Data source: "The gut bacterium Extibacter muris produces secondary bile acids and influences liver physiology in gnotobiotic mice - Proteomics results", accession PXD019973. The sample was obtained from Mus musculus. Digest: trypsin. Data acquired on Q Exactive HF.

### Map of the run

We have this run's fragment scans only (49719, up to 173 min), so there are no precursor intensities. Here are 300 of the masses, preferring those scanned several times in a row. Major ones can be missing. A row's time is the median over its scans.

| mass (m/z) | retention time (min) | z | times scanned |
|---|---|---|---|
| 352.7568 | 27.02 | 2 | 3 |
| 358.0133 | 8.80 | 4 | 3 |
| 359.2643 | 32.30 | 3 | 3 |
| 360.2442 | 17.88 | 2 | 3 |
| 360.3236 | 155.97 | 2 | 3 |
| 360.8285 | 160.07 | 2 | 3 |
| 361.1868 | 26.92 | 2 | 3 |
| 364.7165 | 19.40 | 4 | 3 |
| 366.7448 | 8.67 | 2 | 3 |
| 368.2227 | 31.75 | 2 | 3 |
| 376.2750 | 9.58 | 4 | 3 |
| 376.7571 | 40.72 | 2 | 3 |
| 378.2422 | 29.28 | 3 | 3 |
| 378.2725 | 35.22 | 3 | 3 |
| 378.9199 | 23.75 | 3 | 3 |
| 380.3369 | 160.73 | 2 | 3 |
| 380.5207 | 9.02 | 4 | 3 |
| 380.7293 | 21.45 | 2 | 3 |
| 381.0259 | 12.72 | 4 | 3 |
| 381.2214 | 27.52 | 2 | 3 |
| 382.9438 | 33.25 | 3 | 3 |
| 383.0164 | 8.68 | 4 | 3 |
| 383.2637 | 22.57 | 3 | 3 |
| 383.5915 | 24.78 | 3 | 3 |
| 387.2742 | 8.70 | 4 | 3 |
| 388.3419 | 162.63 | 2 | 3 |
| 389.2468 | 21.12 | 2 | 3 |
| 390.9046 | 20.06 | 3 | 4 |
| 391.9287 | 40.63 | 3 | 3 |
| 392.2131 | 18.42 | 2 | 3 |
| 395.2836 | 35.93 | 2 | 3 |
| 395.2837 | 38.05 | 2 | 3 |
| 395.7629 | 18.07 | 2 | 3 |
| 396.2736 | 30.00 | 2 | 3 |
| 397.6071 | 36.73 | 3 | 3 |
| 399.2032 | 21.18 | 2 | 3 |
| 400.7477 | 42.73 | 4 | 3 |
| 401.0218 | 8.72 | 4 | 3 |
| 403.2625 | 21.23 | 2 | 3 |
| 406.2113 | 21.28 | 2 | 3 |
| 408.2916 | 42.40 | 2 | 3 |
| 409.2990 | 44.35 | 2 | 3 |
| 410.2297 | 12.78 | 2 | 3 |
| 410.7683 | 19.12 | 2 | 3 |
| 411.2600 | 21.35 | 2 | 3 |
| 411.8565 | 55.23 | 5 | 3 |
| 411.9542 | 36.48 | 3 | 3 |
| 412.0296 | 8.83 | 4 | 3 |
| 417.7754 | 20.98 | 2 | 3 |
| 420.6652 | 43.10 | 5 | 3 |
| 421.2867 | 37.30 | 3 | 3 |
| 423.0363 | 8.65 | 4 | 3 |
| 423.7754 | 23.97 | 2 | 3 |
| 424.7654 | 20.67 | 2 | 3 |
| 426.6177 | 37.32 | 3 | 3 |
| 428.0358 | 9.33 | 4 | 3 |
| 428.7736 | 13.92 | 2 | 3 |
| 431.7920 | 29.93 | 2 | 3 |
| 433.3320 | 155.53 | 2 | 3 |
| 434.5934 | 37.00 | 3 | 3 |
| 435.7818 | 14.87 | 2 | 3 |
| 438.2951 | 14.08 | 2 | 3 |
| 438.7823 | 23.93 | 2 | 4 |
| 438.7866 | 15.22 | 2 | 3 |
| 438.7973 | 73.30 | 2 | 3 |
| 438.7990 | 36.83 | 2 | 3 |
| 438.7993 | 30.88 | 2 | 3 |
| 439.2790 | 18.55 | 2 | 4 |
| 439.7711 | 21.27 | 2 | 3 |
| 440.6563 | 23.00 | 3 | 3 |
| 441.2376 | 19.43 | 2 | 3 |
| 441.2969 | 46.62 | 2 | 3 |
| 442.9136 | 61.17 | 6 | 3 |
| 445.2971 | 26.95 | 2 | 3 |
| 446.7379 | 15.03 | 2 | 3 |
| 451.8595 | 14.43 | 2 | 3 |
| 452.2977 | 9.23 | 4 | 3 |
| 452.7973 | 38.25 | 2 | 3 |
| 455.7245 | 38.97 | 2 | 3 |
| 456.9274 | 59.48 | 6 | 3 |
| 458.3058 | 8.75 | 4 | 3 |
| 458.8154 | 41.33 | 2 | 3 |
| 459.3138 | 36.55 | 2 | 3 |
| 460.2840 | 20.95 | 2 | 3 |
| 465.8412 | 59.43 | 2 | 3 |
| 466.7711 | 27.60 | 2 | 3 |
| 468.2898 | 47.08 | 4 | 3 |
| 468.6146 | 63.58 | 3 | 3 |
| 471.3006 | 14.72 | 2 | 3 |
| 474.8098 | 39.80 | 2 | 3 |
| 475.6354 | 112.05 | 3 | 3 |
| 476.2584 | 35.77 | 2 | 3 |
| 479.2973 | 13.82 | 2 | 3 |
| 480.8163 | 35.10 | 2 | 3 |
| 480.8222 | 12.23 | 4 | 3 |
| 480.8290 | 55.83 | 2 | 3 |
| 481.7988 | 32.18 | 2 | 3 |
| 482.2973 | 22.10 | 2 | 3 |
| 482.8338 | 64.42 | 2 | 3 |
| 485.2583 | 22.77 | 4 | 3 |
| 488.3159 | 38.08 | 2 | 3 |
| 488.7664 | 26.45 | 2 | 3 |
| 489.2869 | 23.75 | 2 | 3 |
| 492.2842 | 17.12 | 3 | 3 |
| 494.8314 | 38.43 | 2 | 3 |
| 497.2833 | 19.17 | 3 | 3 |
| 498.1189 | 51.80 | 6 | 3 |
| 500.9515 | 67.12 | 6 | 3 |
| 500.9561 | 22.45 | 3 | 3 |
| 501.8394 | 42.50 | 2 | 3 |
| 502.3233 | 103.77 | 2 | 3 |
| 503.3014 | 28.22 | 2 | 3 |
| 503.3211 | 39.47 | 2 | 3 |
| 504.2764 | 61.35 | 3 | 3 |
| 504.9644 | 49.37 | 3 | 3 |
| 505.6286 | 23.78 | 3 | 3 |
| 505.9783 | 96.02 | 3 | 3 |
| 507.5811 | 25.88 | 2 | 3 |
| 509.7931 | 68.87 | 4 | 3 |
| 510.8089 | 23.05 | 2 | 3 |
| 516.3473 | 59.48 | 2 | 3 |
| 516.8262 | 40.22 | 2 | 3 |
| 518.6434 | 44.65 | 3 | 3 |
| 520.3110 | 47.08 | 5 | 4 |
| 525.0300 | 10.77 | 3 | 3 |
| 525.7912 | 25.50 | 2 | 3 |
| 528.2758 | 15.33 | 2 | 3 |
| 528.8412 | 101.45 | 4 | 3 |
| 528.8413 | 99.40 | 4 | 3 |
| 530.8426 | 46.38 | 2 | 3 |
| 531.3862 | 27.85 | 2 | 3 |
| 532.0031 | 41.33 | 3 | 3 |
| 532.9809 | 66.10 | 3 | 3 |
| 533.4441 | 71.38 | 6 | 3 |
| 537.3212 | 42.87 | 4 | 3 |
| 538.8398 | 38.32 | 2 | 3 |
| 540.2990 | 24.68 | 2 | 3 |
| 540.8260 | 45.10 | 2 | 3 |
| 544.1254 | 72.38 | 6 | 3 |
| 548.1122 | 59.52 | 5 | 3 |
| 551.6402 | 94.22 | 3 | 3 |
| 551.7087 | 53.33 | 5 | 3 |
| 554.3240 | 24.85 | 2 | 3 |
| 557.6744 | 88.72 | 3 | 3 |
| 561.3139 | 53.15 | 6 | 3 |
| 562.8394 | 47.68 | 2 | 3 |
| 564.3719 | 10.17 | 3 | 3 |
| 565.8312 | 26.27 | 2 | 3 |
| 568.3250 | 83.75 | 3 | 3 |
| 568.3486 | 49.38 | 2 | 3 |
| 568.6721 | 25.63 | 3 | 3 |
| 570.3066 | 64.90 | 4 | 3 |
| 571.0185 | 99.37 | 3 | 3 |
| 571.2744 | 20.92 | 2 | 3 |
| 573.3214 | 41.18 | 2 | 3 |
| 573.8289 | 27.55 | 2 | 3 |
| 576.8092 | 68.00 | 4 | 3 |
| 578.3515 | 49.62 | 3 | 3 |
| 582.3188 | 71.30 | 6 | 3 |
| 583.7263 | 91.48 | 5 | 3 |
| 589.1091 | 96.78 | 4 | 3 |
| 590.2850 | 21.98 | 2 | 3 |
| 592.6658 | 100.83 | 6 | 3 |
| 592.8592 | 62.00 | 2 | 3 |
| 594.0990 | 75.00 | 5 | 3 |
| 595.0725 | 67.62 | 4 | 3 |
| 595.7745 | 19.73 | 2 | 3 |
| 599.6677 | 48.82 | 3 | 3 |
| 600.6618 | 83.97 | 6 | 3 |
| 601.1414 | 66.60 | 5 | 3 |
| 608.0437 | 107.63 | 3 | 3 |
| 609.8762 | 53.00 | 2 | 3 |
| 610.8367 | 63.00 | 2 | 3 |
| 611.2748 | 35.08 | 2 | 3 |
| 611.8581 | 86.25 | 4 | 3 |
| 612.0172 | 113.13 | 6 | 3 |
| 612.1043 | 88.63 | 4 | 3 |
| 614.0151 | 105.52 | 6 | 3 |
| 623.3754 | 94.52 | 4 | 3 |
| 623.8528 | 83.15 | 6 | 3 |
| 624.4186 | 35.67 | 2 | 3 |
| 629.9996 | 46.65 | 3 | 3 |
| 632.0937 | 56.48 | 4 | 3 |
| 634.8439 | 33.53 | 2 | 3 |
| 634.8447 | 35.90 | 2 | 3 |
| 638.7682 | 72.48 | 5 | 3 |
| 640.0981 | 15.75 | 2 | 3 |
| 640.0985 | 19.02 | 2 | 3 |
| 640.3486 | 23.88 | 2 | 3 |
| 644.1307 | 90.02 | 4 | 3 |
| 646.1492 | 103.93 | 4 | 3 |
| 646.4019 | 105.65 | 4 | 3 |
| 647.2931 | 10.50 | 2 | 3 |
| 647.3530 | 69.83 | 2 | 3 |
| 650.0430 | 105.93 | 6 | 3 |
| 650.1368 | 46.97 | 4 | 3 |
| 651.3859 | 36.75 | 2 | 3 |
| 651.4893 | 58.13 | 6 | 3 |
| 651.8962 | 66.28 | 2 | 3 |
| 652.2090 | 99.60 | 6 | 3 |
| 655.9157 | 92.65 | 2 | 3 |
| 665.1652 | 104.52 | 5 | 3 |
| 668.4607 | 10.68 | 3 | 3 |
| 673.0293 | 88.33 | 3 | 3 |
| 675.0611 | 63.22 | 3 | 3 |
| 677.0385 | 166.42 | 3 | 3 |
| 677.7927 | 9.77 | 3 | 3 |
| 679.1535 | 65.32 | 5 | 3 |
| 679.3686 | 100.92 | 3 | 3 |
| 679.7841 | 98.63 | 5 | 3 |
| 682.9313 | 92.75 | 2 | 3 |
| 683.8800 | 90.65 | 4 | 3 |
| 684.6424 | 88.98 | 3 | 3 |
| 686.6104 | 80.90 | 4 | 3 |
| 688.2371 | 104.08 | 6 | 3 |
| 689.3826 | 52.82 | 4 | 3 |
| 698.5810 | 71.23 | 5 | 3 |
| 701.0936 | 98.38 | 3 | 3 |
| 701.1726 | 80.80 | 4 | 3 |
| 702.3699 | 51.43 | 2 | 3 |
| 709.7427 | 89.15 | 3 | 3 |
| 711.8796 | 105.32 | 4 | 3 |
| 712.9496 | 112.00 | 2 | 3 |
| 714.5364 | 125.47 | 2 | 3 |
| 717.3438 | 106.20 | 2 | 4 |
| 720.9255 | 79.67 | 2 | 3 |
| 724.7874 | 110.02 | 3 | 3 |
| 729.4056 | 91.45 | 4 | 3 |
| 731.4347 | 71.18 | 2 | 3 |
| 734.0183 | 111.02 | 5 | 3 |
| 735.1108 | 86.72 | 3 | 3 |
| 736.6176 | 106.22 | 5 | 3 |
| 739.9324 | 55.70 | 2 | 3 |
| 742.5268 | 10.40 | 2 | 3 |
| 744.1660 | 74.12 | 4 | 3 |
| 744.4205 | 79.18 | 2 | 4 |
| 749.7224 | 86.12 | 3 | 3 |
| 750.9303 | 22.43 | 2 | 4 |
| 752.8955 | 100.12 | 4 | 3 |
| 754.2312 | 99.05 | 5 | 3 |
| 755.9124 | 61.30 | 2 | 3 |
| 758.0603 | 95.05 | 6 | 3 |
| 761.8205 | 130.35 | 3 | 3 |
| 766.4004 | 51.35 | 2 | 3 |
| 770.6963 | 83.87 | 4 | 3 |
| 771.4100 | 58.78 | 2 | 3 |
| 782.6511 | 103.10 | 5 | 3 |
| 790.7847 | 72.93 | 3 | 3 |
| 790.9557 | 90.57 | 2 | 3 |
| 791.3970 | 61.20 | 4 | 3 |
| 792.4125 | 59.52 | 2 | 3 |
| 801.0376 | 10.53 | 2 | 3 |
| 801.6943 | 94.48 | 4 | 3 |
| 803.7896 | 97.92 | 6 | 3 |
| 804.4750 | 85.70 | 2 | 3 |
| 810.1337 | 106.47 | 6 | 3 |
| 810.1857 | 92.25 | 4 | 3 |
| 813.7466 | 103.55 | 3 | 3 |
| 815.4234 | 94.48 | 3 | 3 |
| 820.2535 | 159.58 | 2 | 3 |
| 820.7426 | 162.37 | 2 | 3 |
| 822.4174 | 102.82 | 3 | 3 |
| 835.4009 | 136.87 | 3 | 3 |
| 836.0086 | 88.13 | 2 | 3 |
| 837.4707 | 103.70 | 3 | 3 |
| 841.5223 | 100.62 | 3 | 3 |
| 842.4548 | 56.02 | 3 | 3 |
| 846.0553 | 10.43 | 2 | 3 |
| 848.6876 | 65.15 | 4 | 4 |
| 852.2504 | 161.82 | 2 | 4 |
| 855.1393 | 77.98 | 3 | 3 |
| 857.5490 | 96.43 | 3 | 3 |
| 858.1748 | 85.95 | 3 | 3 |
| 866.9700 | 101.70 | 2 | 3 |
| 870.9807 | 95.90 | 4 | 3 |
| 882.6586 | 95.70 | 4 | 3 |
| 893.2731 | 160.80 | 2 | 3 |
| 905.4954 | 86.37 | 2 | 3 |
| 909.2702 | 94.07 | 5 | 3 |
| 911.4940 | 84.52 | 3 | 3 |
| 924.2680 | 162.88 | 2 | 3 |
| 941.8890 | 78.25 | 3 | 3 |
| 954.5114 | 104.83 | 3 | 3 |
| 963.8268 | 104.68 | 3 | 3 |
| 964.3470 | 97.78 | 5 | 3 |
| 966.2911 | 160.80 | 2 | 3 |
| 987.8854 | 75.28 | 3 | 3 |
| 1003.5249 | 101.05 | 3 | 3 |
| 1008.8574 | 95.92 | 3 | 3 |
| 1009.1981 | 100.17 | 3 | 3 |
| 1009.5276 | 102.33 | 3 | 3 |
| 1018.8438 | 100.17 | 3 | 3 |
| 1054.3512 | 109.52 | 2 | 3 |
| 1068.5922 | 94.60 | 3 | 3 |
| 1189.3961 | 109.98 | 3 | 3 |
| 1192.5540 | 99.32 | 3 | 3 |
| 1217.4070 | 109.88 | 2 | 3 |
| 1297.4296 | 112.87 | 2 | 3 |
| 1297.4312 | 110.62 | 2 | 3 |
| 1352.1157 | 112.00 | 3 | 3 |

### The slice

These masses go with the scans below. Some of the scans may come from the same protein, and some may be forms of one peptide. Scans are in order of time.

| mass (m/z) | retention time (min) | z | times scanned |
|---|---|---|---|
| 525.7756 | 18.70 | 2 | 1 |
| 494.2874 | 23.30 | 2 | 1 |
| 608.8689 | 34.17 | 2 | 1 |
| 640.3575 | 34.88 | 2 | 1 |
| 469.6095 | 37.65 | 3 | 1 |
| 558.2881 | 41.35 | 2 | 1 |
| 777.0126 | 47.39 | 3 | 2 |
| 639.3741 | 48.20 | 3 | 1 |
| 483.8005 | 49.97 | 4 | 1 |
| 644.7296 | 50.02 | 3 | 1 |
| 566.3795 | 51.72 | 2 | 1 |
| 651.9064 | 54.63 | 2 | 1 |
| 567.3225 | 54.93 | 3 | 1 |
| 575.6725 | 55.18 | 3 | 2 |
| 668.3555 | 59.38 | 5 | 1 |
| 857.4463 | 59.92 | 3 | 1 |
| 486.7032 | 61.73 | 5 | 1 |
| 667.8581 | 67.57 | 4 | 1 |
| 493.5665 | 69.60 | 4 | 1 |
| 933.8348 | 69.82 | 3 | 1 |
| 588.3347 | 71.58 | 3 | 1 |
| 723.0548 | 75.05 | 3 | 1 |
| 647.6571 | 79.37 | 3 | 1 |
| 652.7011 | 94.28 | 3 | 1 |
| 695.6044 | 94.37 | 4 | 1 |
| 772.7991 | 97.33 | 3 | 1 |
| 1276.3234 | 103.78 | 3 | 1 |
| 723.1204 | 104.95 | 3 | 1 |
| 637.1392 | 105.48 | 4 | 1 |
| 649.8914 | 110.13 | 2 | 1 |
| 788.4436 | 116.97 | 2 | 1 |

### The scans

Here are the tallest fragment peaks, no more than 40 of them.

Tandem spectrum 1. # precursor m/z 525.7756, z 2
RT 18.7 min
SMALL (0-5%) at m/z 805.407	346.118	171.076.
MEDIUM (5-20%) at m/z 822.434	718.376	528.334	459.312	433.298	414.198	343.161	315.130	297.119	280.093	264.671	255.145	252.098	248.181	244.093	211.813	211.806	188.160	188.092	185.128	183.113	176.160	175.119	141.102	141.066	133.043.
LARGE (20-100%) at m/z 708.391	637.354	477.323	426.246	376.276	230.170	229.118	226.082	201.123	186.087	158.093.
Peptide call: VENAC[Carbamidomethyl]TK[TMT6plex] (confidence 0.98)
From: Vinculin (Vcl, Q64727)
Fragment annotation:
477.323 → y2
376.276 → y1
230.170 → cleaved tag
637.354 → y3
201.123 → a2
229.118 → b2
158.093 → int NA-CO
708.391 → y4
226.082 → int EN-H2O
186.087 → int NA
244.093 → int EN
343.161 → b3
822.434 → y5
133.043 → immonium C(cam)
297.119 → int ENA-H2O
459.312 → y2-H2O
315.130 → int ENA
414.198 → b4
805.407 → y5-NH3
346.118 → int NAC[Carbamidomethyl]

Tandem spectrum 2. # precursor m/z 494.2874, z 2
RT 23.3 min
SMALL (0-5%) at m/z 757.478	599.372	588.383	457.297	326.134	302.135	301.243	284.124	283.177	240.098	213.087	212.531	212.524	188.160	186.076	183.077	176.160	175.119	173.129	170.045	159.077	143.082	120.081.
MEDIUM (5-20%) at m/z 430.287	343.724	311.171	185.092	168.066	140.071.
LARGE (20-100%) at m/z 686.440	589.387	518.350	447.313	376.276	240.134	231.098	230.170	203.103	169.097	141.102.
Peptide call: TEAPAAAK[TMT6plex] (confidence 0.99)
From: Vesicle-associated membrane protein-associated protein B (Vapb, Q9QY76)
Fragment annotation:
518.350 → y3
589.387 → y4
447.313 → y2
231.098 → b2
141.102 → int AP-CO
203.103 → a2
169.097 → int AP
376.276 → y1
230.170 → cleaved tag
686.440 → y5
240.134 → int APA
343.724 → y5++
311.171 → int APAA
430.287 → y2-NH3
302.135 → b3
284.124 → b3-H2O
213.087 → b2-H2O
757.478 → y6
143.082 → int AA

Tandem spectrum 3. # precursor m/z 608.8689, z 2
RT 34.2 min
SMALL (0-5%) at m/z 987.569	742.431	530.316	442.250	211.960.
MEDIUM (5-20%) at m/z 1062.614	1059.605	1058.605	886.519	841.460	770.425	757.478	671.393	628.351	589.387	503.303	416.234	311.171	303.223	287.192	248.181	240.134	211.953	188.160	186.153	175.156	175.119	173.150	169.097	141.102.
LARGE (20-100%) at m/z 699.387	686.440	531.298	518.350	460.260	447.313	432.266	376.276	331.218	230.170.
Against scan 2, this peptide measures about 229.16 Da heavier. The peaks in common include scan 2's y1, y2, y3, y4, y5 and y6. Shifted by that mass: scan 2's b2 to 460.260, b3 to 531.298.
Peptide call: [TMT6plex]-TEAPAAAK[TMT6plex] (confidence 0.99)
From: Vesicle-associated membrane protein-associated protein B (Vapb, Q9QY76)
Fragment annotation:
230.170 → cleaved tag
460.260 → b2
686.440 → y5
531.298 → b3
376.276 → y1
432.266 → a2
447.313 → y2
331.218 → b1
518.350 → y3
699.387 → b5
503.303 → a3
770.425 → b6
303.223 → a1
757.478 → y6
240.134 → int APA
589.387 → y4
671.393 → a5
886.519 → y7
628.351 → b4
841.460 → b7
311.171 → int APAA
169.097 → int AP
141.102 → int AP-CO
742.431 → a6
442.250 → b2-H2O

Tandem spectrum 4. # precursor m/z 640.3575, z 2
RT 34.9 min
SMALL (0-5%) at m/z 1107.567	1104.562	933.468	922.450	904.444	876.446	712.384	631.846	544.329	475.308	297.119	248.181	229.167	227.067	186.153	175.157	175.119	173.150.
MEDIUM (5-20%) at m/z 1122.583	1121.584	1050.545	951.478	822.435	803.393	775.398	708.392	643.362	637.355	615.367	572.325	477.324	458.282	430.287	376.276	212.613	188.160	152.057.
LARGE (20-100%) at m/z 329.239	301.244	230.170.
Against scan 1, this peptide measures about 229.16 Da heavier. Shared peaks include scan 1's y1, y2, y3, y4 and y5. Moved by the same mass: scan 1's b2 to 458.282, b3 to 572.325, b4 to 643.362.
Peptide call: [TMT6plex]-VENAC[Carbamidomethyl]TK[TMT6plex] (confidence 0.99)
From: Vinculin (Vcl, Q64727)
Fragment annotation:
230.170 → cleaved tag
301.244 → a1
329.239 → b1
572.325 → b3
458.282 → b2
376.276 → y1
637.355 → y3
477.324 → y2
643.362 → b4
951.478 → y6
708.392 → y4
822.435 → y5
430.287 → a2
803.393 → b5
615.367 → a4
775.398 → a5
544.329 → a3
904.444 → b6
933.468 → y6-H2O
631.846 → precursor-NH3++
876.446 → a6

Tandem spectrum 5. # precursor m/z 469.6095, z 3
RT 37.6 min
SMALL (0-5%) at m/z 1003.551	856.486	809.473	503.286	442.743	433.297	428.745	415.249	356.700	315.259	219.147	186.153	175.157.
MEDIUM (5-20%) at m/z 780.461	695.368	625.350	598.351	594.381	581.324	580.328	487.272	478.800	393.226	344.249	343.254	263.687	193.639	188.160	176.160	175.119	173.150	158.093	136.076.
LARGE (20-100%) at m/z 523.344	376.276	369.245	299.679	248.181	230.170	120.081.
Peptide call: [TMT6plex]-RPDNTAFK[TMT6plex] (confidence 0.99)
From: Cell cycle control protein 50A (Tmem30a, Q8VEK0)
Fragment annotation:
230.170 → cleaved tag
376.276 → y1
299.679 → b3++
523.344 → y2
120.081 → immonium F
581.324 → b3-NH3
594.381 → y3
598.351 → b3
695.368 → b4-NH3
193.639 → b1++
442.743 → b6++
356.700 → b4++
809.473 → y5

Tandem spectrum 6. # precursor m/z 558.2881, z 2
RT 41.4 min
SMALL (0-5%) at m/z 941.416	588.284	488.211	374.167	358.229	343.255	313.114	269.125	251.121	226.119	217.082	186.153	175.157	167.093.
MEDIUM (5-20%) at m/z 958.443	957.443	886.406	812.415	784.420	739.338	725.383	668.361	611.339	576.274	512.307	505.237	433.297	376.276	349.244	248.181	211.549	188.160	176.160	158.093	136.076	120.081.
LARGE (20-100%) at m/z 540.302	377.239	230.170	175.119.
Peptide call: [TMT6plex]-FYAGGSER (confidence 0.99)
From: NSFL1 cofactor p47 (Nsfl1c, Q9CZ44)
Fragment annotation:
230.170 → cleaved tag
175.119 → y1
377.239 → b1
540.302 → b2
136.076 → immonium Y
349.244 → a1
158.093 → y1-NH3
120.081 → immonium F
725.383 → b5
611.339 → b3
739.338 → y7
668.361 → b4
576.274 → y6
812.415 → b6
784.420 → a6
512.307 → a2
505.237 → y5
488.211 → y5-NH3
217.082 → int SE
374.167 → y3-NH3

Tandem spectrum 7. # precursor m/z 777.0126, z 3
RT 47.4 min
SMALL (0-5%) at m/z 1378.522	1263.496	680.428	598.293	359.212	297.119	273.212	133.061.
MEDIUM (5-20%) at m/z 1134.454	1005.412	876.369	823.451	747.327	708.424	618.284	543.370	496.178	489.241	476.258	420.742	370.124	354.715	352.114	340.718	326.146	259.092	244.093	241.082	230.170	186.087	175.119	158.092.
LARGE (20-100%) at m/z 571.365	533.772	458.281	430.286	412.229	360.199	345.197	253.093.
Peptide call: [TMT6plex]-DLIHDQDEEEEEEEGQR (confidence 0.99)
From: NSFL1 cofactor p47 (Nsfl1c, Q9CZ44)
Fragment annotation:
571.365 → b3
458.281 → b2
345.197 → b1
412.229 → b5++
360.199 → y3
430.286 → a2
533.772 → b7++
253.093 → int HD
175.119 → y1
354.715 → b4++
543.370 → a3
241.082 → int EE-H2O
230.170 → cleaved tag
259.092 → int EE
489.241 → y4
876.369 → y7
747.327 → y6
618.284 → y5
1005.412 → y8
823.451 → b5
708.424 → b4
476.258 → b6++
1134.454 → y9
244.093 → int DQ
158.092 → y1-NH3
496.178 → int HDQD
186.087 → int GQ
1263.496 → y10
598.293 → b8++
680.428 → a4
1378.522 → y11

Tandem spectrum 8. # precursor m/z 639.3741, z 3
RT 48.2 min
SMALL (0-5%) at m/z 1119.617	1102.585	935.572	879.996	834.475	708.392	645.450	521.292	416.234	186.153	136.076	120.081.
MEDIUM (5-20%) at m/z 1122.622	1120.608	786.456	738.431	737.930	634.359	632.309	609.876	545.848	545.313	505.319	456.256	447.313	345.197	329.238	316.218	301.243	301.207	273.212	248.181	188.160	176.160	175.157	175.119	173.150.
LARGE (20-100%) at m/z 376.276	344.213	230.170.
Peptide call: [TMT6plex]-NPPGK[TMT6plex]ESLEEK[TMT6plex] at M+1 (confidence 0.99)
From: Cell cycle control protein 50A (Tmem30a, Q8VEK0)
Fragment annotation:
230.170 → cleaved tag
376.276 → y1
344.213 → b1
316.218 → a1
505.319 → y2
786.456 → y10++
738.431 → int PPGK[TMT6plex]E
634.359 → y3
737.930 → y9++
935.572 → b5-NH3
834.475 → y5
521.292 → b3-NH3

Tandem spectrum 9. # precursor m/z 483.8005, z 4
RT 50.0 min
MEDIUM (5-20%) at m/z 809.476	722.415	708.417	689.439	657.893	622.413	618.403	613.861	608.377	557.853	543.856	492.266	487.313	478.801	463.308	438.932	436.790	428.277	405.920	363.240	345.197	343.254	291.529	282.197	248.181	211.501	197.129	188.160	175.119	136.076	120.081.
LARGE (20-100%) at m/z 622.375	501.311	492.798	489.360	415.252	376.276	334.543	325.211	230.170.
Peptide call: [TMT6plex]-RK[TMT6plex]EEIEAEIK[TMT6plex] (confidence 0.99)
From: 26S proteasome non-ATPase regulatory subunit 9 (Psmd9, Q9CR00)
Fragment annotation:
376.276 → y1
230.170 → cleaved tag
622.375 → b6++
489.360 → y2
334.543 → b4+++
501.311 → b4++
492.798 → b4-NH3++
415.252 → b6+++
291.529 → b3+++
722.415 → b8++
613.861 → b6-NH3++
618.403 → y3
436.790 → b3++
657.893 → b7++
428.277 → b3-NH3++
557.853 → b5++
438.932 → b7+++
689.439 → y4

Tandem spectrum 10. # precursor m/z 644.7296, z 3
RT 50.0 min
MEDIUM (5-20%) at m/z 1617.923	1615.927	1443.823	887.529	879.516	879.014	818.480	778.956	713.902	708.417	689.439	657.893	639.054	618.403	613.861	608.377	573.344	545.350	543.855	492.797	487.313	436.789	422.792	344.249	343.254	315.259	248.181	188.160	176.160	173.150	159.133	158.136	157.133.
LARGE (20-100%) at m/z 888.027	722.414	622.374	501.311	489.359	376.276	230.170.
Same neutral mass as scan 9, at another charge and at about the same time. Shared peaks include that scan's b4++, b6++, b7++, b8++, y1, y2, y3 and y4.
Peptide call: [TMT6plex]-RK[TMT6plex]EEIEAEIK[TMT6plex] (confidence 0.99)
From: 26S proteasome non-ATPase regulatory subunit 9 (Psmd9, Q9CR00)
Fragment annotation:
230.170 → cleaved tag
376.276 → y1
722.414 → b8++
501.311 → b4++
622.374 → b6++
489.359 → y2
639.054 → precursor-NH3+++
689.439 → y4
492.797 → b4-NH3++
657.893 → b7++
436.789 → b3++
613.861 → b6-NH3++
713.902 → b8-NH3++
618.403 → y3
1443.823 → b8
778.956 → b9++
818.480 → y5

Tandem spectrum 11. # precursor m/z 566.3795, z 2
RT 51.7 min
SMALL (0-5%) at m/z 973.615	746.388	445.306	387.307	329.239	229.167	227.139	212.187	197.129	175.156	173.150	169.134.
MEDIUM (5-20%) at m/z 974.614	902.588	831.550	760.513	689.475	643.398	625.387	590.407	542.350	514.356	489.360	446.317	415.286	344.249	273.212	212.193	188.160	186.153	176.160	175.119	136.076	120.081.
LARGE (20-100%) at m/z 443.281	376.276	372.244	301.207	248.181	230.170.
Peptide call: [TMT6plex]-AAAVTLK[TMT6plex] (confidence 0.99)
From: Pyruvate dehydrogenase protein X component, mitochondrial (Pdhx, Q8BKZ9)
Fragment annotation:
230.170 → cleaved tag
443.281 → b3
376.276 → y1
301.207 → b1
372.244 → b2
590.407 → y3
542.350 → b4
643.398 → b5
273.212 → a1
489.360 → y2
415.286 → a3
344.249 → a2
689.475 → y4
831.550 → y6
514.356 → a4
760.513 → y5
625.387 → b5-H2O

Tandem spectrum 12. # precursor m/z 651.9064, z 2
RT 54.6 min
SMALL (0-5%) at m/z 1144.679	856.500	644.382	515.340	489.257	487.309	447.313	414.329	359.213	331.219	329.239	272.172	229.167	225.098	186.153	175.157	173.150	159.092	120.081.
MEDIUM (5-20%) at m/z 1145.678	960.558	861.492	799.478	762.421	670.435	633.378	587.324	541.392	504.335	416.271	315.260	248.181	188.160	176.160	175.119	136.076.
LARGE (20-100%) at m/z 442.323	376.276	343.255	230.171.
Peptide call: [TMT6plex]-IVVEEGAK[TMT6plex] (confidence 0.99)
From: Pyruvate dehydrogenase protein X component, mitochondrial (Pdhx, Q8BKZ9)
Fragment annotation:
230.171 → cleaved tag
343.255 → b1
376.276 → y1
442.323 → b2
315.260 → a1
504.335 → y3
960.558 → y7
541.392 → b3
670.435 → b4
633.378 → y4
762.421 → y5
861.492 → y6
799.478 → b5
447.313 → y2
414.329 → a2
487.309 → y3-NH3
856.500 → b6

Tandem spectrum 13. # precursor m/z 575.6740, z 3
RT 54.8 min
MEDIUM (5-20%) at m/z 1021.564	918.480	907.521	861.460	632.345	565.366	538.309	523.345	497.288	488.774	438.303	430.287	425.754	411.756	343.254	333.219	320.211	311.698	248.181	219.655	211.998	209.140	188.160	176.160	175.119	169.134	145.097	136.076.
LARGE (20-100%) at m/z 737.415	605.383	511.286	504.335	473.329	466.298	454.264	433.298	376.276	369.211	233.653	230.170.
Peptide call: [TMT6plex]-HVRDLGNVTAGK[TMT6plex] (confidence 0.75)
Fragment annotation:
369.211 → b4++
233.653 → b2++
433.298 → y2
504.335 → y3
605.383 → y4
454.264 → b6++
376.276 → y1
737.415 → b4
511.286 → b7++
466.298 → b2
1021.564 → b7
311.698 → b3++
907.521 → b6
425.754 → b5++
438.303 → a2

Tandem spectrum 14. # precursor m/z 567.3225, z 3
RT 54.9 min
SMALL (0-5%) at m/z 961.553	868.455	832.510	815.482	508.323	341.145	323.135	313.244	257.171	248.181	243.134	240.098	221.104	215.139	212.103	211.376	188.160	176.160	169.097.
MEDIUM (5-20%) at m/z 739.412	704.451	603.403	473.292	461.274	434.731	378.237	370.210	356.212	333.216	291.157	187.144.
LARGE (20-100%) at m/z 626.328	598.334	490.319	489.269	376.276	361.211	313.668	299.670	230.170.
Peptide call: [TMT6plex]-MQHLEQTLNK[TMT6plex] (confidence 0.99)
From: Alpha-1-antitrypsin 1-4 (Serpina1d, Q00897) (or a close relative)
Fragment annotation:
489.269 → b2
230.170 → cleaved tag
626.328 → b3
313.668 → b3++
490.319 → y2
376.276 → y1
361.211 → b1
598.334 → a3
461.274 → a2
603.403 → y3
704.451 → y4
434.731 → b5++
473.292 → y2-NH3
333.216 → a1
370.210 → b4++
739.412 → b4
187.144 → int TL-CO
868.455 → b5
815.482 → y5-NH3
215.139 → int TL
832.510 → y5
243.134 → int LE
961.553 → y6

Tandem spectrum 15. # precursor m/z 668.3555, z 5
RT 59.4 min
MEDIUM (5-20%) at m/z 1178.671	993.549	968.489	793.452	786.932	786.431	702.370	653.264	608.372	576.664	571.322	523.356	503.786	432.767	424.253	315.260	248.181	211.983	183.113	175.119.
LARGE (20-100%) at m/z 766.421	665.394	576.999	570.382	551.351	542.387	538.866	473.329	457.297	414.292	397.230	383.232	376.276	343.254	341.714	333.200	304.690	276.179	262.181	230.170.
Peptide call: [TMT6plex]-LAHGGQVNLDMEDHRDEDFVK[TMT6plex]PK[TMT6plex] (confidence 0.99)
From: NSFL1 cofactor p47 (Nsfl1c, Q9CZ44)
Fragment annotation:
230.170 → cleaved tag
414.292 → b2
397.230 → b6++
576.999 → y10+++
473.329 → y2
276.179 → b3++
343.254 → b1
333.200 → b5++
304.690 → b4++
538.866 → y5++
376.276 → y1
551.351 → b3
665.394 → b5
315.260 → a1
793.452 → b6
523.356 → a3
503.786 → b8++
608.372 → b4

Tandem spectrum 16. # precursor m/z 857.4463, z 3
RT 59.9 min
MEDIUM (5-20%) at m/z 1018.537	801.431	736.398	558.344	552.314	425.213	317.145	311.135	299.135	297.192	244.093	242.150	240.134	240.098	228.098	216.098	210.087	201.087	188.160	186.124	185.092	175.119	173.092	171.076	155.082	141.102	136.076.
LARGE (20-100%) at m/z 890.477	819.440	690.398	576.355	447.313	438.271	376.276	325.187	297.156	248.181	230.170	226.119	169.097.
Peptide call: LGSTAPQVLNTSSPAQQAENEAK[TMT6plex] (confidence 0.90)
From: NSFL1 cofactor p47 (Nsfl1c, Q9CZ44)
Fragment annotation:
376.276 → y1
230.170 → cleaved tag
447.313 → y2
226.119 → int PQ
325.187 → int PQV
690.398 → y4
890.477 → y6
297.156 → int APQ
576.355 → y3
819.440 → y5
169.097 → int AP
438.271 → int PQVL
141.102 → int AP-CO
558.344 → y3-H2O
1018.537 → y7
216.098 → int NT
155.082 → int TA-H2O
425.213 → int PAQQ
317.145 → int GSTA
801.431 → y5-H2O
552.314 → int PQVLN
244.093 → int EN
736.398 → b8-H2O
185.092 → int SP
201.087 → int AE
173.092 → int TA
240.134 → b3-H2O

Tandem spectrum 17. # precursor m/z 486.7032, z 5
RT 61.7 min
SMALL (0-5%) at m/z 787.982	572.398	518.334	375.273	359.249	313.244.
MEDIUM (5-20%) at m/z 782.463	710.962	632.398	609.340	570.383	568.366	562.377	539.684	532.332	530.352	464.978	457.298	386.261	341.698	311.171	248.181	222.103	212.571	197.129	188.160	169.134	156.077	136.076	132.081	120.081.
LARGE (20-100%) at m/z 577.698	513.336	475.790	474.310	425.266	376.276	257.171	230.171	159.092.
Peptide call: [TMT6plex]-FK[TMT6plex]DTIK[TMT6plex]PVNWHK[TMT6plex] (confidence 0.99)
From: Cell cycle control protein 50A (Tmem30a, Q8VEK0)
Fragment annotation:
376.276 → y1
230.171 → cleaved tag
159.092 → immonium W
513.336 → y2
474.310 → b6+++
257.171 → y2++
425.266 → b3++
475.790 → b4++
577.698 → b9+++
120.081 → immonium F
169.134 → int PV-CO
341.698 → y3-NH3++
539.684 → b8+++
532.332 → b5++
710.962 → b6++
311.171 → int PVN
197.129 → int PV
572.398 → int TIK[TMT6plex]
359.249 → y1-NH3

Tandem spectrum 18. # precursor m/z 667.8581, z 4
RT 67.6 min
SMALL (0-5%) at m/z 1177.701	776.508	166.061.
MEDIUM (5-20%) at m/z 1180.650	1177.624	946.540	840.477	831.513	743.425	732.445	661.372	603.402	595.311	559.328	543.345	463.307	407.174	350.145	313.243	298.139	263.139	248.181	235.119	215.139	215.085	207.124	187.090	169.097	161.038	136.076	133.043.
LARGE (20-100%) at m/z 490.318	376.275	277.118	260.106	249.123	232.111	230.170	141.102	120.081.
Peptide call: C[Carbamidomethyl]VFELPAENAK[TMT6plex]PHDVEINK[TMT6plex] (confidence 0.99)
From: Vesicle-associated membrane protein-associated protein B (Vapb, Q9QY76)
Fragment annotation:
232.111 → a2
230.170 → cleaved tag
120.081 → immonium F
277.118 → int FE
376.275 → y1
249.123 → int FE-CO
490.318 → y2
260.106 → b2
141.102 → int PA-CO
133.043 → a1
1180.650 → y8
840.477 → int PAENAK[TMT6plex]
235.119 → int PH
603.402 → y3
169.097 → int PA
831.513 → y5
732.445 → y4
946.540 → y6
350.145 → int PHD
407.174 → b3
543.345 → int NAK[TMT6plex]
298.139 → int PAE
207.124 → int PH-CO

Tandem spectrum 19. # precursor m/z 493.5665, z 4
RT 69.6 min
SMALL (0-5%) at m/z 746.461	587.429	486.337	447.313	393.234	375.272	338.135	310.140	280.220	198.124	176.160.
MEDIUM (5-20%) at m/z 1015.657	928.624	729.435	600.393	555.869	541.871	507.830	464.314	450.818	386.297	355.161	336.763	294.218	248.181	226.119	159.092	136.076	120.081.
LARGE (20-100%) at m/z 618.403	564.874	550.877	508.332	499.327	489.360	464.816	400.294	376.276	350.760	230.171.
Peptide call: [TMT6plex]-K[TMT6plex]LVESLPQEIK[TMT6plex] (confidence 0.99)
From: Large ribosomal subunit protein bL12m (Mrpl12, Q9DB15)
Fragment annotation:
508.332 → b5++
464.816 → b4++
376.276 → y1
230.171 → cleaved tag
489.360 → y2
499.327 → b5-H2O++
618.403 → y3
400.294 → b3++
350.760 → b2++
564.874 → b6++
226.119 → int PQ
729.435 → y4-NH3
294.218 → b1++
600.393 → y3-H2O
1015.657 → b5
355.161 → int PQE
555.869 → b6-H2O++
928.624 → b4
746.461 → y4
587.429 → b1
198.124 → int PQ-CO

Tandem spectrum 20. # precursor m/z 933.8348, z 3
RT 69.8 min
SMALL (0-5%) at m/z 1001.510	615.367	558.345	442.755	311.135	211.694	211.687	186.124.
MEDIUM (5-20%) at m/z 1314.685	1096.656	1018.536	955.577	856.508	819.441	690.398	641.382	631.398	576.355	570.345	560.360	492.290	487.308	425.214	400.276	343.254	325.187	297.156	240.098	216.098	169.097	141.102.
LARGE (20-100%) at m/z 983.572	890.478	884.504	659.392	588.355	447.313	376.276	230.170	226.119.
Compared with scan 16, the neutral mass is about 229.17 Da heavier. The peaks in common include that scan's y1, y2, y3, y4, y5, y6 and y7.
Peptide call: [TMT6plex]-LGSTAPQVLNTSSPAQQAENEAK[TMT6plex] (confidence 0.99)
From: NSFL1 cofactor p47 (Nsfl1c, Q9CZ44)
Fragment annotation:
659.392 → b5
884.504 → b7
230.170 → cleaved tag
226.119 → int PQ
447.313 → y2
376.276 → y1
588.355 → b4
983.572 → b8
890.478 → y6
690.398 → y4
819.441 → y5
631.398 → a5
297.156 → int APQ
576.355 → y3
325.187 → int PQV
856.508 → a7
216.098 → int NT
1096.656 → b9
641.382 → b5-H2O
1314.685 → y10
487.308 → b3
955.577 → a8
169.097 → int AP
425.214 → int PAQQ
343.254 → b1
560.360 → a4
570.345 → b4-H2O
1018.536 → y7
141.102 → int AP-CO
400.276 → b2
558.345 → y3-H2O
1001.510 → y7-NH3

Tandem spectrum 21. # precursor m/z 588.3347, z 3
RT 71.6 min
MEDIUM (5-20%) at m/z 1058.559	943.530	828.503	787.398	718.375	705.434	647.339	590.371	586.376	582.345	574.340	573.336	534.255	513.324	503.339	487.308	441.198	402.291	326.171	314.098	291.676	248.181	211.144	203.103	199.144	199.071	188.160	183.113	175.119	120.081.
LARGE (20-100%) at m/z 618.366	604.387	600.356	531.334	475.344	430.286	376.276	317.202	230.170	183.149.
Peptide call: [TMT6plex]-SLTSPLDDTEVK[TMT6plex] (confidence 0.99)
From: Vesicle-associated membrane protein-associated protein B (Vapb, Q9QY76)
Fragment annotation:
376.276 → y1
618.366 → b4
475.344 → y2
230.170 → cleaved tag
600.356 → b4-H2O
531.334 → b3
430.286 → b2
317.202 → b1
604.387 → y3
183.149 → int PL-CO
326.171 → int PLD
590.371 → a4
513.324 → b3-H2O
402.291 → a2
211.144 → int PL
828.503 → b6
441.198 → int PLDD
503.339 → a3
586.376 → y3-H2O
943.530 → b7
705.434 → y4
1058.559 → b8

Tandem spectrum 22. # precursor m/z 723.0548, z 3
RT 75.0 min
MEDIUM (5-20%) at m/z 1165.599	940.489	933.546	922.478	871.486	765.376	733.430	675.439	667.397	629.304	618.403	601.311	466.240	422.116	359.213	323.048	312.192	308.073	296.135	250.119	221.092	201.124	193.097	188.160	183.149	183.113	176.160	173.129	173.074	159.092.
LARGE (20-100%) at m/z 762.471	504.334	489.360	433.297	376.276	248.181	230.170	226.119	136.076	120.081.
Peptide call: IDDDK[TMT6plex]DGFVTVDELK[TMT6plex] (confidence 0.90)
From: Calumenin (Calu, O35887)
Fragment annotation:
230.170 → cleaved tag
376.276 → y1
120.081 → immonium F
489.360 → y2
733.430 → y4
618.403 → y3
933.546 → y6
201.124 → a2

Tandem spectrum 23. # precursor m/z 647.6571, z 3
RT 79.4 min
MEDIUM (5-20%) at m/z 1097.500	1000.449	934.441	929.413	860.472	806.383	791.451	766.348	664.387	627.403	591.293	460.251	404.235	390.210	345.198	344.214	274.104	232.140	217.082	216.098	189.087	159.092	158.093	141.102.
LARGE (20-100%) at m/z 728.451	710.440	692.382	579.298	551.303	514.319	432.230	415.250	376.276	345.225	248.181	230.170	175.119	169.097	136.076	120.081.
Peptide call: [TMT6plex]-DSFIVSEGANTMDIGR (confidence 0.99)
From: 2-hydroxyacyl-CoA lyase 1 (Hacl1, Q9QXE0)
Fragment annotation:
579.298 → b3
692.382 → b4
230.170 → cleaved tag
345.225 → y3
551.303 → a3
175.119 → y1
432.230 → b2
120.081 → immonium F
664.387 → a4
791.451 → b5
934.441 → y9
345.198 → b1
460.251 → y4
217.082 → int SE
232.140 → y2
158.093 → y1-NH3
806.383 → y7
591.293 → y5
189.087 → int SE-CO
860.472 → b6-H2O
404.235 → a2
216.098 → int NT
274.104 → int SEG

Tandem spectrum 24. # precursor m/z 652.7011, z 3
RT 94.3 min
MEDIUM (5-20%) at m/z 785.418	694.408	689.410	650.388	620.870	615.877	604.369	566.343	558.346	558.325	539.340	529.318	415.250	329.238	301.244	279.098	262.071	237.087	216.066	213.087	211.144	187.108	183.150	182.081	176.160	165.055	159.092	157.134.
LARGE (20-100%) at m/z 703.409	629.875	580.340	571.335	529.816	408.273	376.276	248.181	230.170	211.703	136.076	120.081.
Peptide call: [TMT6plex]-K[TMT6plex]LDQDTVFALANY (confidence 0.99)
From: Alpha-1-antitrypsin 1-4 (Serpina1d, Q00897) (or a close relative)
Fragment annotation:
529.816 → b5++
580.340 → b6++
230.170 → cleaved tag
629.875 → b7++
120.081 → immonium F
408.273 → b3++
571.335 → b6-H2O++
136.076 → immonium Y
703.409 → b8++
620.870 → b7-H2O++
182.081 → y1
279.098 → y2-NH3
694.408 → b8-H2O++

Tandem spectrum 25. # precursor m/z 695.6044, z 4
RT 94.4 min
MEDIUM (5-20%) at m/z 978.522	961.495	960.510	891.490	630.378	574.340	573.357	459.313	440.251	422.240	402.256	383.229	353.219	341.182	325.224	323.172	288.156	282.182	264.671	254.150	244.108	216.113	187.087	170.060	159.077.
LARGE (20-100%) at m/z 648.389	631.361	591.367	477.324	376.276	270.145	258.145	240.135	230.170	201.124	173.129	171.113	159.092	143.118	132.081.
Peptide call: not identified

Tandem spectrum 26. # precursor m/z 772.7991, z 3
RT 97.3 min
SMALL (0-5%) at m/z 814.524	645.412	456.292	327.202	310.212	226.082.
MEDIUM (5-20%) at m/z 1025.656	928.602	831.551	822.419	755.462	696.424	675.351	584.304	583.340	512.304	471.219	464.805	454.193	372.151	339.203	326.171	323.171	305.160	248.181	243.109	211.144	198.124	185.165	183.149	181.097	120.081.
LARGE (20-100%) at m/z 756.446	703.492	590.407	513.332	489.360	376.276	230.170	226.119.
Peptide call: LVNQEVLADPLVPPQLTIK[TMT6plex] (confidence 0.99)
From: NADH-ubiquinone oxidoreductase 75 kDa subunit, mitochondrial (Ndufs1, Q91VD9)
Fragment annotation:
376.276 → y1
230.170 → cleaved tag
590.407 → y3
226.119 → int PQ
513.332 → y7++
703.492 → y4
489.360 → y2
323.171 → int PPQ
1025.656 → y7
339.203 → int PQL
831.551 → y5
928.602 → y6
183.149 → int PL-CO
372.151 → int NQE
243.109 → int NQ
198.124 → int PQ-CO
464.805 → y6++
211.144 → int PL
584.304 → b5
326.171 → int DPL
185.165 → a2
471.219 → int VNQE
814.524 → y5-NH3
327.202 → b3
310.212 → int PLV
456.292 → y6-NH3++

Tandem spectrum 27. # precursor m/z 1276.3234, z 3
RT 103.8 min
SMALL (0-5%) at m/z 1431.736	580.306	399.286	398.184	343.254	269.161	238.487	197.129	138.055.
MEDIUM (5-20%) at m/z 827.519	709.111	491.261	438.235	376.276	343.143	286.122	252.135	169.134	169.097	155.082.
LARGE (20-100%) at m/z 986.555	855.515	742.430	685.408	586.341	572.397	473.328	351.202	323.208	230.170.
Peptide call: [TMT6plex]-IQDVGLMPMGGMVP[Oxidation]GPVSAAAPASEAAEEEDVPK[TMT6plex] at M+2 (confidence 0.50) / [TMT6plex]-IQDVGLMPMGGM[Oxidation]VPGPVSAAAPASEAAEEEDVPK[TMT6plex] at M+2 (confidence 0.20) / [TMT6plex]-IQDVGLMPM[Oxidation]GGMVPGPVSAAAPASEAAEEEDVPK[TMT6plex] at M+2 (confidence 0.15)
The fragments leave the site open.
From: Large ribosomal subunit protein bL12m (Mrpl12, Q9DB15), if the peptide is right
Fragment annotation (best match):
473.328 → y2
986.555 → b7
855.515 → b6
742.430 → b5
586.341 → b3
230.170 → cleaved tag
685.408 → b4
572.397 → y3
376.276 → y1
155.082 → int GP
169.134 → int PV-CO
286.122 → int PMG
343.143 → int PMGG
827.519 → a6
169.097 → int AP
343.254 → b1
197.129 → int PV

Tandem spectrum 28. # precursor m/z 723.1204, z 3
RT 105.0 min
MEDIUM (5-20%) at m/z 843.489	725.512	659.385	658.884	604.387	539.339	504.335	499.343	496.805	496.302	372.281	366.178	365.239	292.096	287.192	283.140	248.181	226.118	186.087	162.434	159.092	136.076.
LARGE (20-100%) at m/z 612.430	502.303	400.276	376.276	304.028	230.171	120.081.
Peptide call: not identified

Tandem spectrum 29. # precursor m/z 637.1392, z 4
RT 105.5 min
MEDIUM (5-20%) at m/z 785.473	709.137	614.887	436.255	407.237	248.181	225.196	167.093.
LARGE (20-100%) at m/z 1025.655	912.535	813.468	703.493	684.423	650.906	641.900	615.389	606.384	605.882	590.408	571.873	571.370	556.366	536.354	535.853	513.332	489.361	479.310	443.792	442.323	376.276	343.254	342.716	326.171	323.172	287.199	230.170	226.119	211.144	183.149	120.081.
Relative to scan 26, this peptide measures about 229.15 Da heavier. Recurring here: scan 26's y1, y2, y3, y4, y7 and y7++. Moved by the same mass: scan 26's b3 to 556.366, b5 to 813.468.
Peptide call: [TMT6plex]-LVNQEVLADPLVPPQLTIK[TMT6plex] (confidence 0.99)
From: NADH-ubiquinone oxidoreductase 75 kDa subunit, mitochondrial (Ndufs1, Q91VD9)
Fragment annotation:
813.468 → b5
376.276 → y1
230.170 → cleaved tag
442.323 → b2
590.408 → y3
183.149 → int PL-CO
703.493 → y4
684.423 → b4
912.535 → b6
556.366 → b3
323.172 → int PPQ
489.361 → y2
343.254 → b1
513.332 → y7++
226.119 → int PQ
211.144 → int PL
1025.655 → y7
326.171 → int DPL
785.473 → a5
436.255 → int PPQL

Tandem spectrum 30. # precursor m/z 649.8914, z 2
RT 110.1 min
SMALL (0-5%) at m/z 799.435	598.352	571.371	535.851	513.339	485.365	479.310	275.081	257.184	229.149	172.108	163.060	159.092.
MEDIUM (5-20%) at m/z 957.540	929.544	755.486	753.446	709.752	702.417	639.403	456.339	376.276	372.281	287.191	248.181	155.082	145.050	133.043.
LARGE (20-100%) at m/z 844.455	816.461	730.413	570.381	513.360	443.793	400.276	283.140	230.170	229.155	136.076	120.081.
Peptide call: [TMT6plex]-GLLGC[Carbamidomethyl]NIIPL (confidence 0.99)
From: 26S proteasome non-ATPase regulatory subunit 9 (Psmd9, Q9CR00)
Fragment annotation:
844.455 → b6
229.155 → y2
513.360 → b3
570.381 → b4
230.170 → cleaved tag
400.276 → b2
816.461 → a6
730.413 → b5
929.544 → a7
702.417 → a5
957.540 → b7
133.043 → immonium C(cam)
372.281 → a2
287.191 → b1
485.365 → a3
275.081 → int C[Carbamidomethyl]N

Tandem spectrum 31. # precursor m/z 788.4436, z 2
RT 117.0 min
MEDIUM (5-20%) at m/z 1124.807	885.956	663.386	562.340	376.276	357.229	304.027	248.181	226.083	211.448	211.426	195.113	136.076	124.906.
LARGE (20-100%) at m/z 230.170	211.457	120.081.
Peptide call: unassigned

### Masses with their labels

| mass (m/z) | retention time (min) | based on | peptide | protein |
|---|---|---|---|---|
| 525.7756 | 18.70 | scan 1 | VENAC[Carbamidomethyl]TK[TMT6plex] | Vcl |
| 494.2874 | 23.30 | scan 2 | TEAPAAAK[TMT6plex] | Vapb |
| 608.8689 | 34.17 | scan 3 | [TMT6plex]-TEAPAAAK[TMT6plex] | Vapb |
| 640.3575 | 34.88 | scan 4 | [TMT6plex]-VENAC[Carbamidomethyl]TK[TMT6plex] | Vcl |
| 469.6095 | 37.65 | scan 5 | [TMT6plex]-RPDNTAFK[TMT6plex] | Tmem30a |
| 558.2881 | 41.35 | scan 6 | [TMT6plex]-FYAGGSER | Nsfl1c |
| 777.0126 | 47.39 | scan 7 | [TMT6plex]-DLIHDQDEEEEEEEGQR | Nsfl1c |
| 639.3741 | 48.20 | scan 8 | [TMT6plex]-NPPGK[TMT6plex]ESLEEK[TMT6plex] at M+1 | Tmem30a |
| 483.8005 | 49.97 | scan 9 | [TMT6plex]-RK[TMT6plex]EEIEAEIK[TMT6plex] | Psmd9 |
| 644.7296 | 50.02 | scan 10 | [TMT6plex]-RK[TMT6plex]EEIEAEIK[TMT6plex] | Psmd9 |
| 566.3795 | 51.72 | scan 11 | [TMT6plex]-AAAVTLK[TMT6plex] | Pdhx |
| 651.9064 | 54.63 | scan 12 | [TMT6plex]-IVVEEGAK[TMT6plex] | Pdhx |
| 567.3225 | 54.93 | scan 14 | [TMT6plex]-MQHLEQTLNK[TMT6plex] | Serpina1d (or a close relative) |
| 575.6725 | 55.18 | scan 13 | [TMT6plex]-HVRDLGNVTAGK[TMT6plex] (uncertain) | - |
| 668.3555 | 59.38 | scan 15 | [TMT6plex]-LAHGGQVNLDMEDHRDEDFVK[TMT6plex]PK[TMT6plex] | Nsfl1c |
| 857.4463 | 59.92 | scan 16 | LGSTAPQVLNTSSPAQQAENEAK[TMT6plex] | Nsfl1c |
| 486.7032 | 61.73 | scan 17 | [TMT6plex]-FK[TMT6plex]DTIK[TMT6plex]PVNWHK[TMT6plex] | Tmem30a |
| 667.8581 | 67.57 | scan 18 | C[Carbamidomethyl]VFELPAENAK[TMT6plex]PHDVEINK[TMT6plex] | Vapb |
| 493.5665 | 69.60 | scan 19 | [TMT6plex]-K[TMT6plex]LVESLPQEIK[TMT6plex] | Mrpl12 |
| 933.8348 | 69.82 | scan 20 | [TMT6plex]-LGSTAPQVLNTSSPAQQAENEAK[TMT6plex] | Nsfl1c |
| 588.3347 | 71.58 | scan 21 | [TMT6plex]-SLTSPLDDTEVK[TMT6plex] | Vapb |
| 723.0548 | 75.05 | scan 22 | IDDDK[TMT6plex]DGFVTVDELK[TMT6plex] | Calu |
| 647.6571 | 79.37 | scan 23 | [TMT6plex]-DSFIVSEGANTMDIGR | Hacl1 |
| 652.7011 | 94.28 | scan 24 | [TMT6plex]-K[TMT6plex]LDQDTVFALANY | Serpina1d (or a close relative) |
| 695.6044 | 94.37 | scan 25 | unknown | - |
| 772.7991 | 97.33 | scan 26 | LVNQEVLADPLVPPQLTIK[TMT6plex] | Ndufs1 |
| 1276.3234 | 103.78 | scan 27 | [TMT6plex]-IQDVGLMPMGGMVP[Oxidation]GPVSAAAPASEAAEEEDVPK[TMT6plex] at M+2 (only a guess) | Mrpl12, if the peptide is right |
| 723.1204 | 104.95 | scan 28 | unknown | - |
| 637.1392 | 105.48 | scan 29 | [TMT6plex]-LVNQEVLADPLVPPQLTIK[TMT6plex] | Ndufs1 |
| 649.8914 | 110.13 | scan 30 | [TMT6plex]-GLLGC[Carbamidomethyl]NIIPL | Psmd9 |
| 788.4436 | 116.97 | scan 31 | unknown | - |

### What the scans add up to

- Scans 2, 3, 18 and 21: 3 peptides of Vesicle-associated membrane protein-associated protein B (Vapb, Q9QY76). These scans cover residues 121-139 and 148-167 of its 243 residues.
- Scans 5, 8 and 17: 3 peptides of Cell cycle control protein 50A (Tmem30a, Q8VEK0). These scans cover residues 27-34 and 218-240 of its 364 residues.
- Scans 6, 7, 15, 16 and 20: 4 peptides of NSFL1 cofactor p47 (Nsfl1c, Q9CZ44). These scans cover residues 77-101, 225-247 and 260-282 of its 370 residues.
- Scans 9, 10 and 30: 2 peptides of 26S proteasome non-ATPase regulatory subunit 9 (Psmd9, Q9CR00). These scans cover residues 29-38 and 211-220 of its 222 residues.
- Scans 11 and 12: 2 peptides of Pyruvate dehydrogenase protein X component, mitochondrial (Pdhx, Q8BKZ9). These scans cover residues 113-120 and 335-341 of its 501 residues.
- Scans 14 and 24: 2 peptides of Alpha-1-antitrypsin 1-4 (Serpina1d, Q00897). These scans cover residues 193-205 and 278-287 of its 413 residues. Each could also come from a close relative.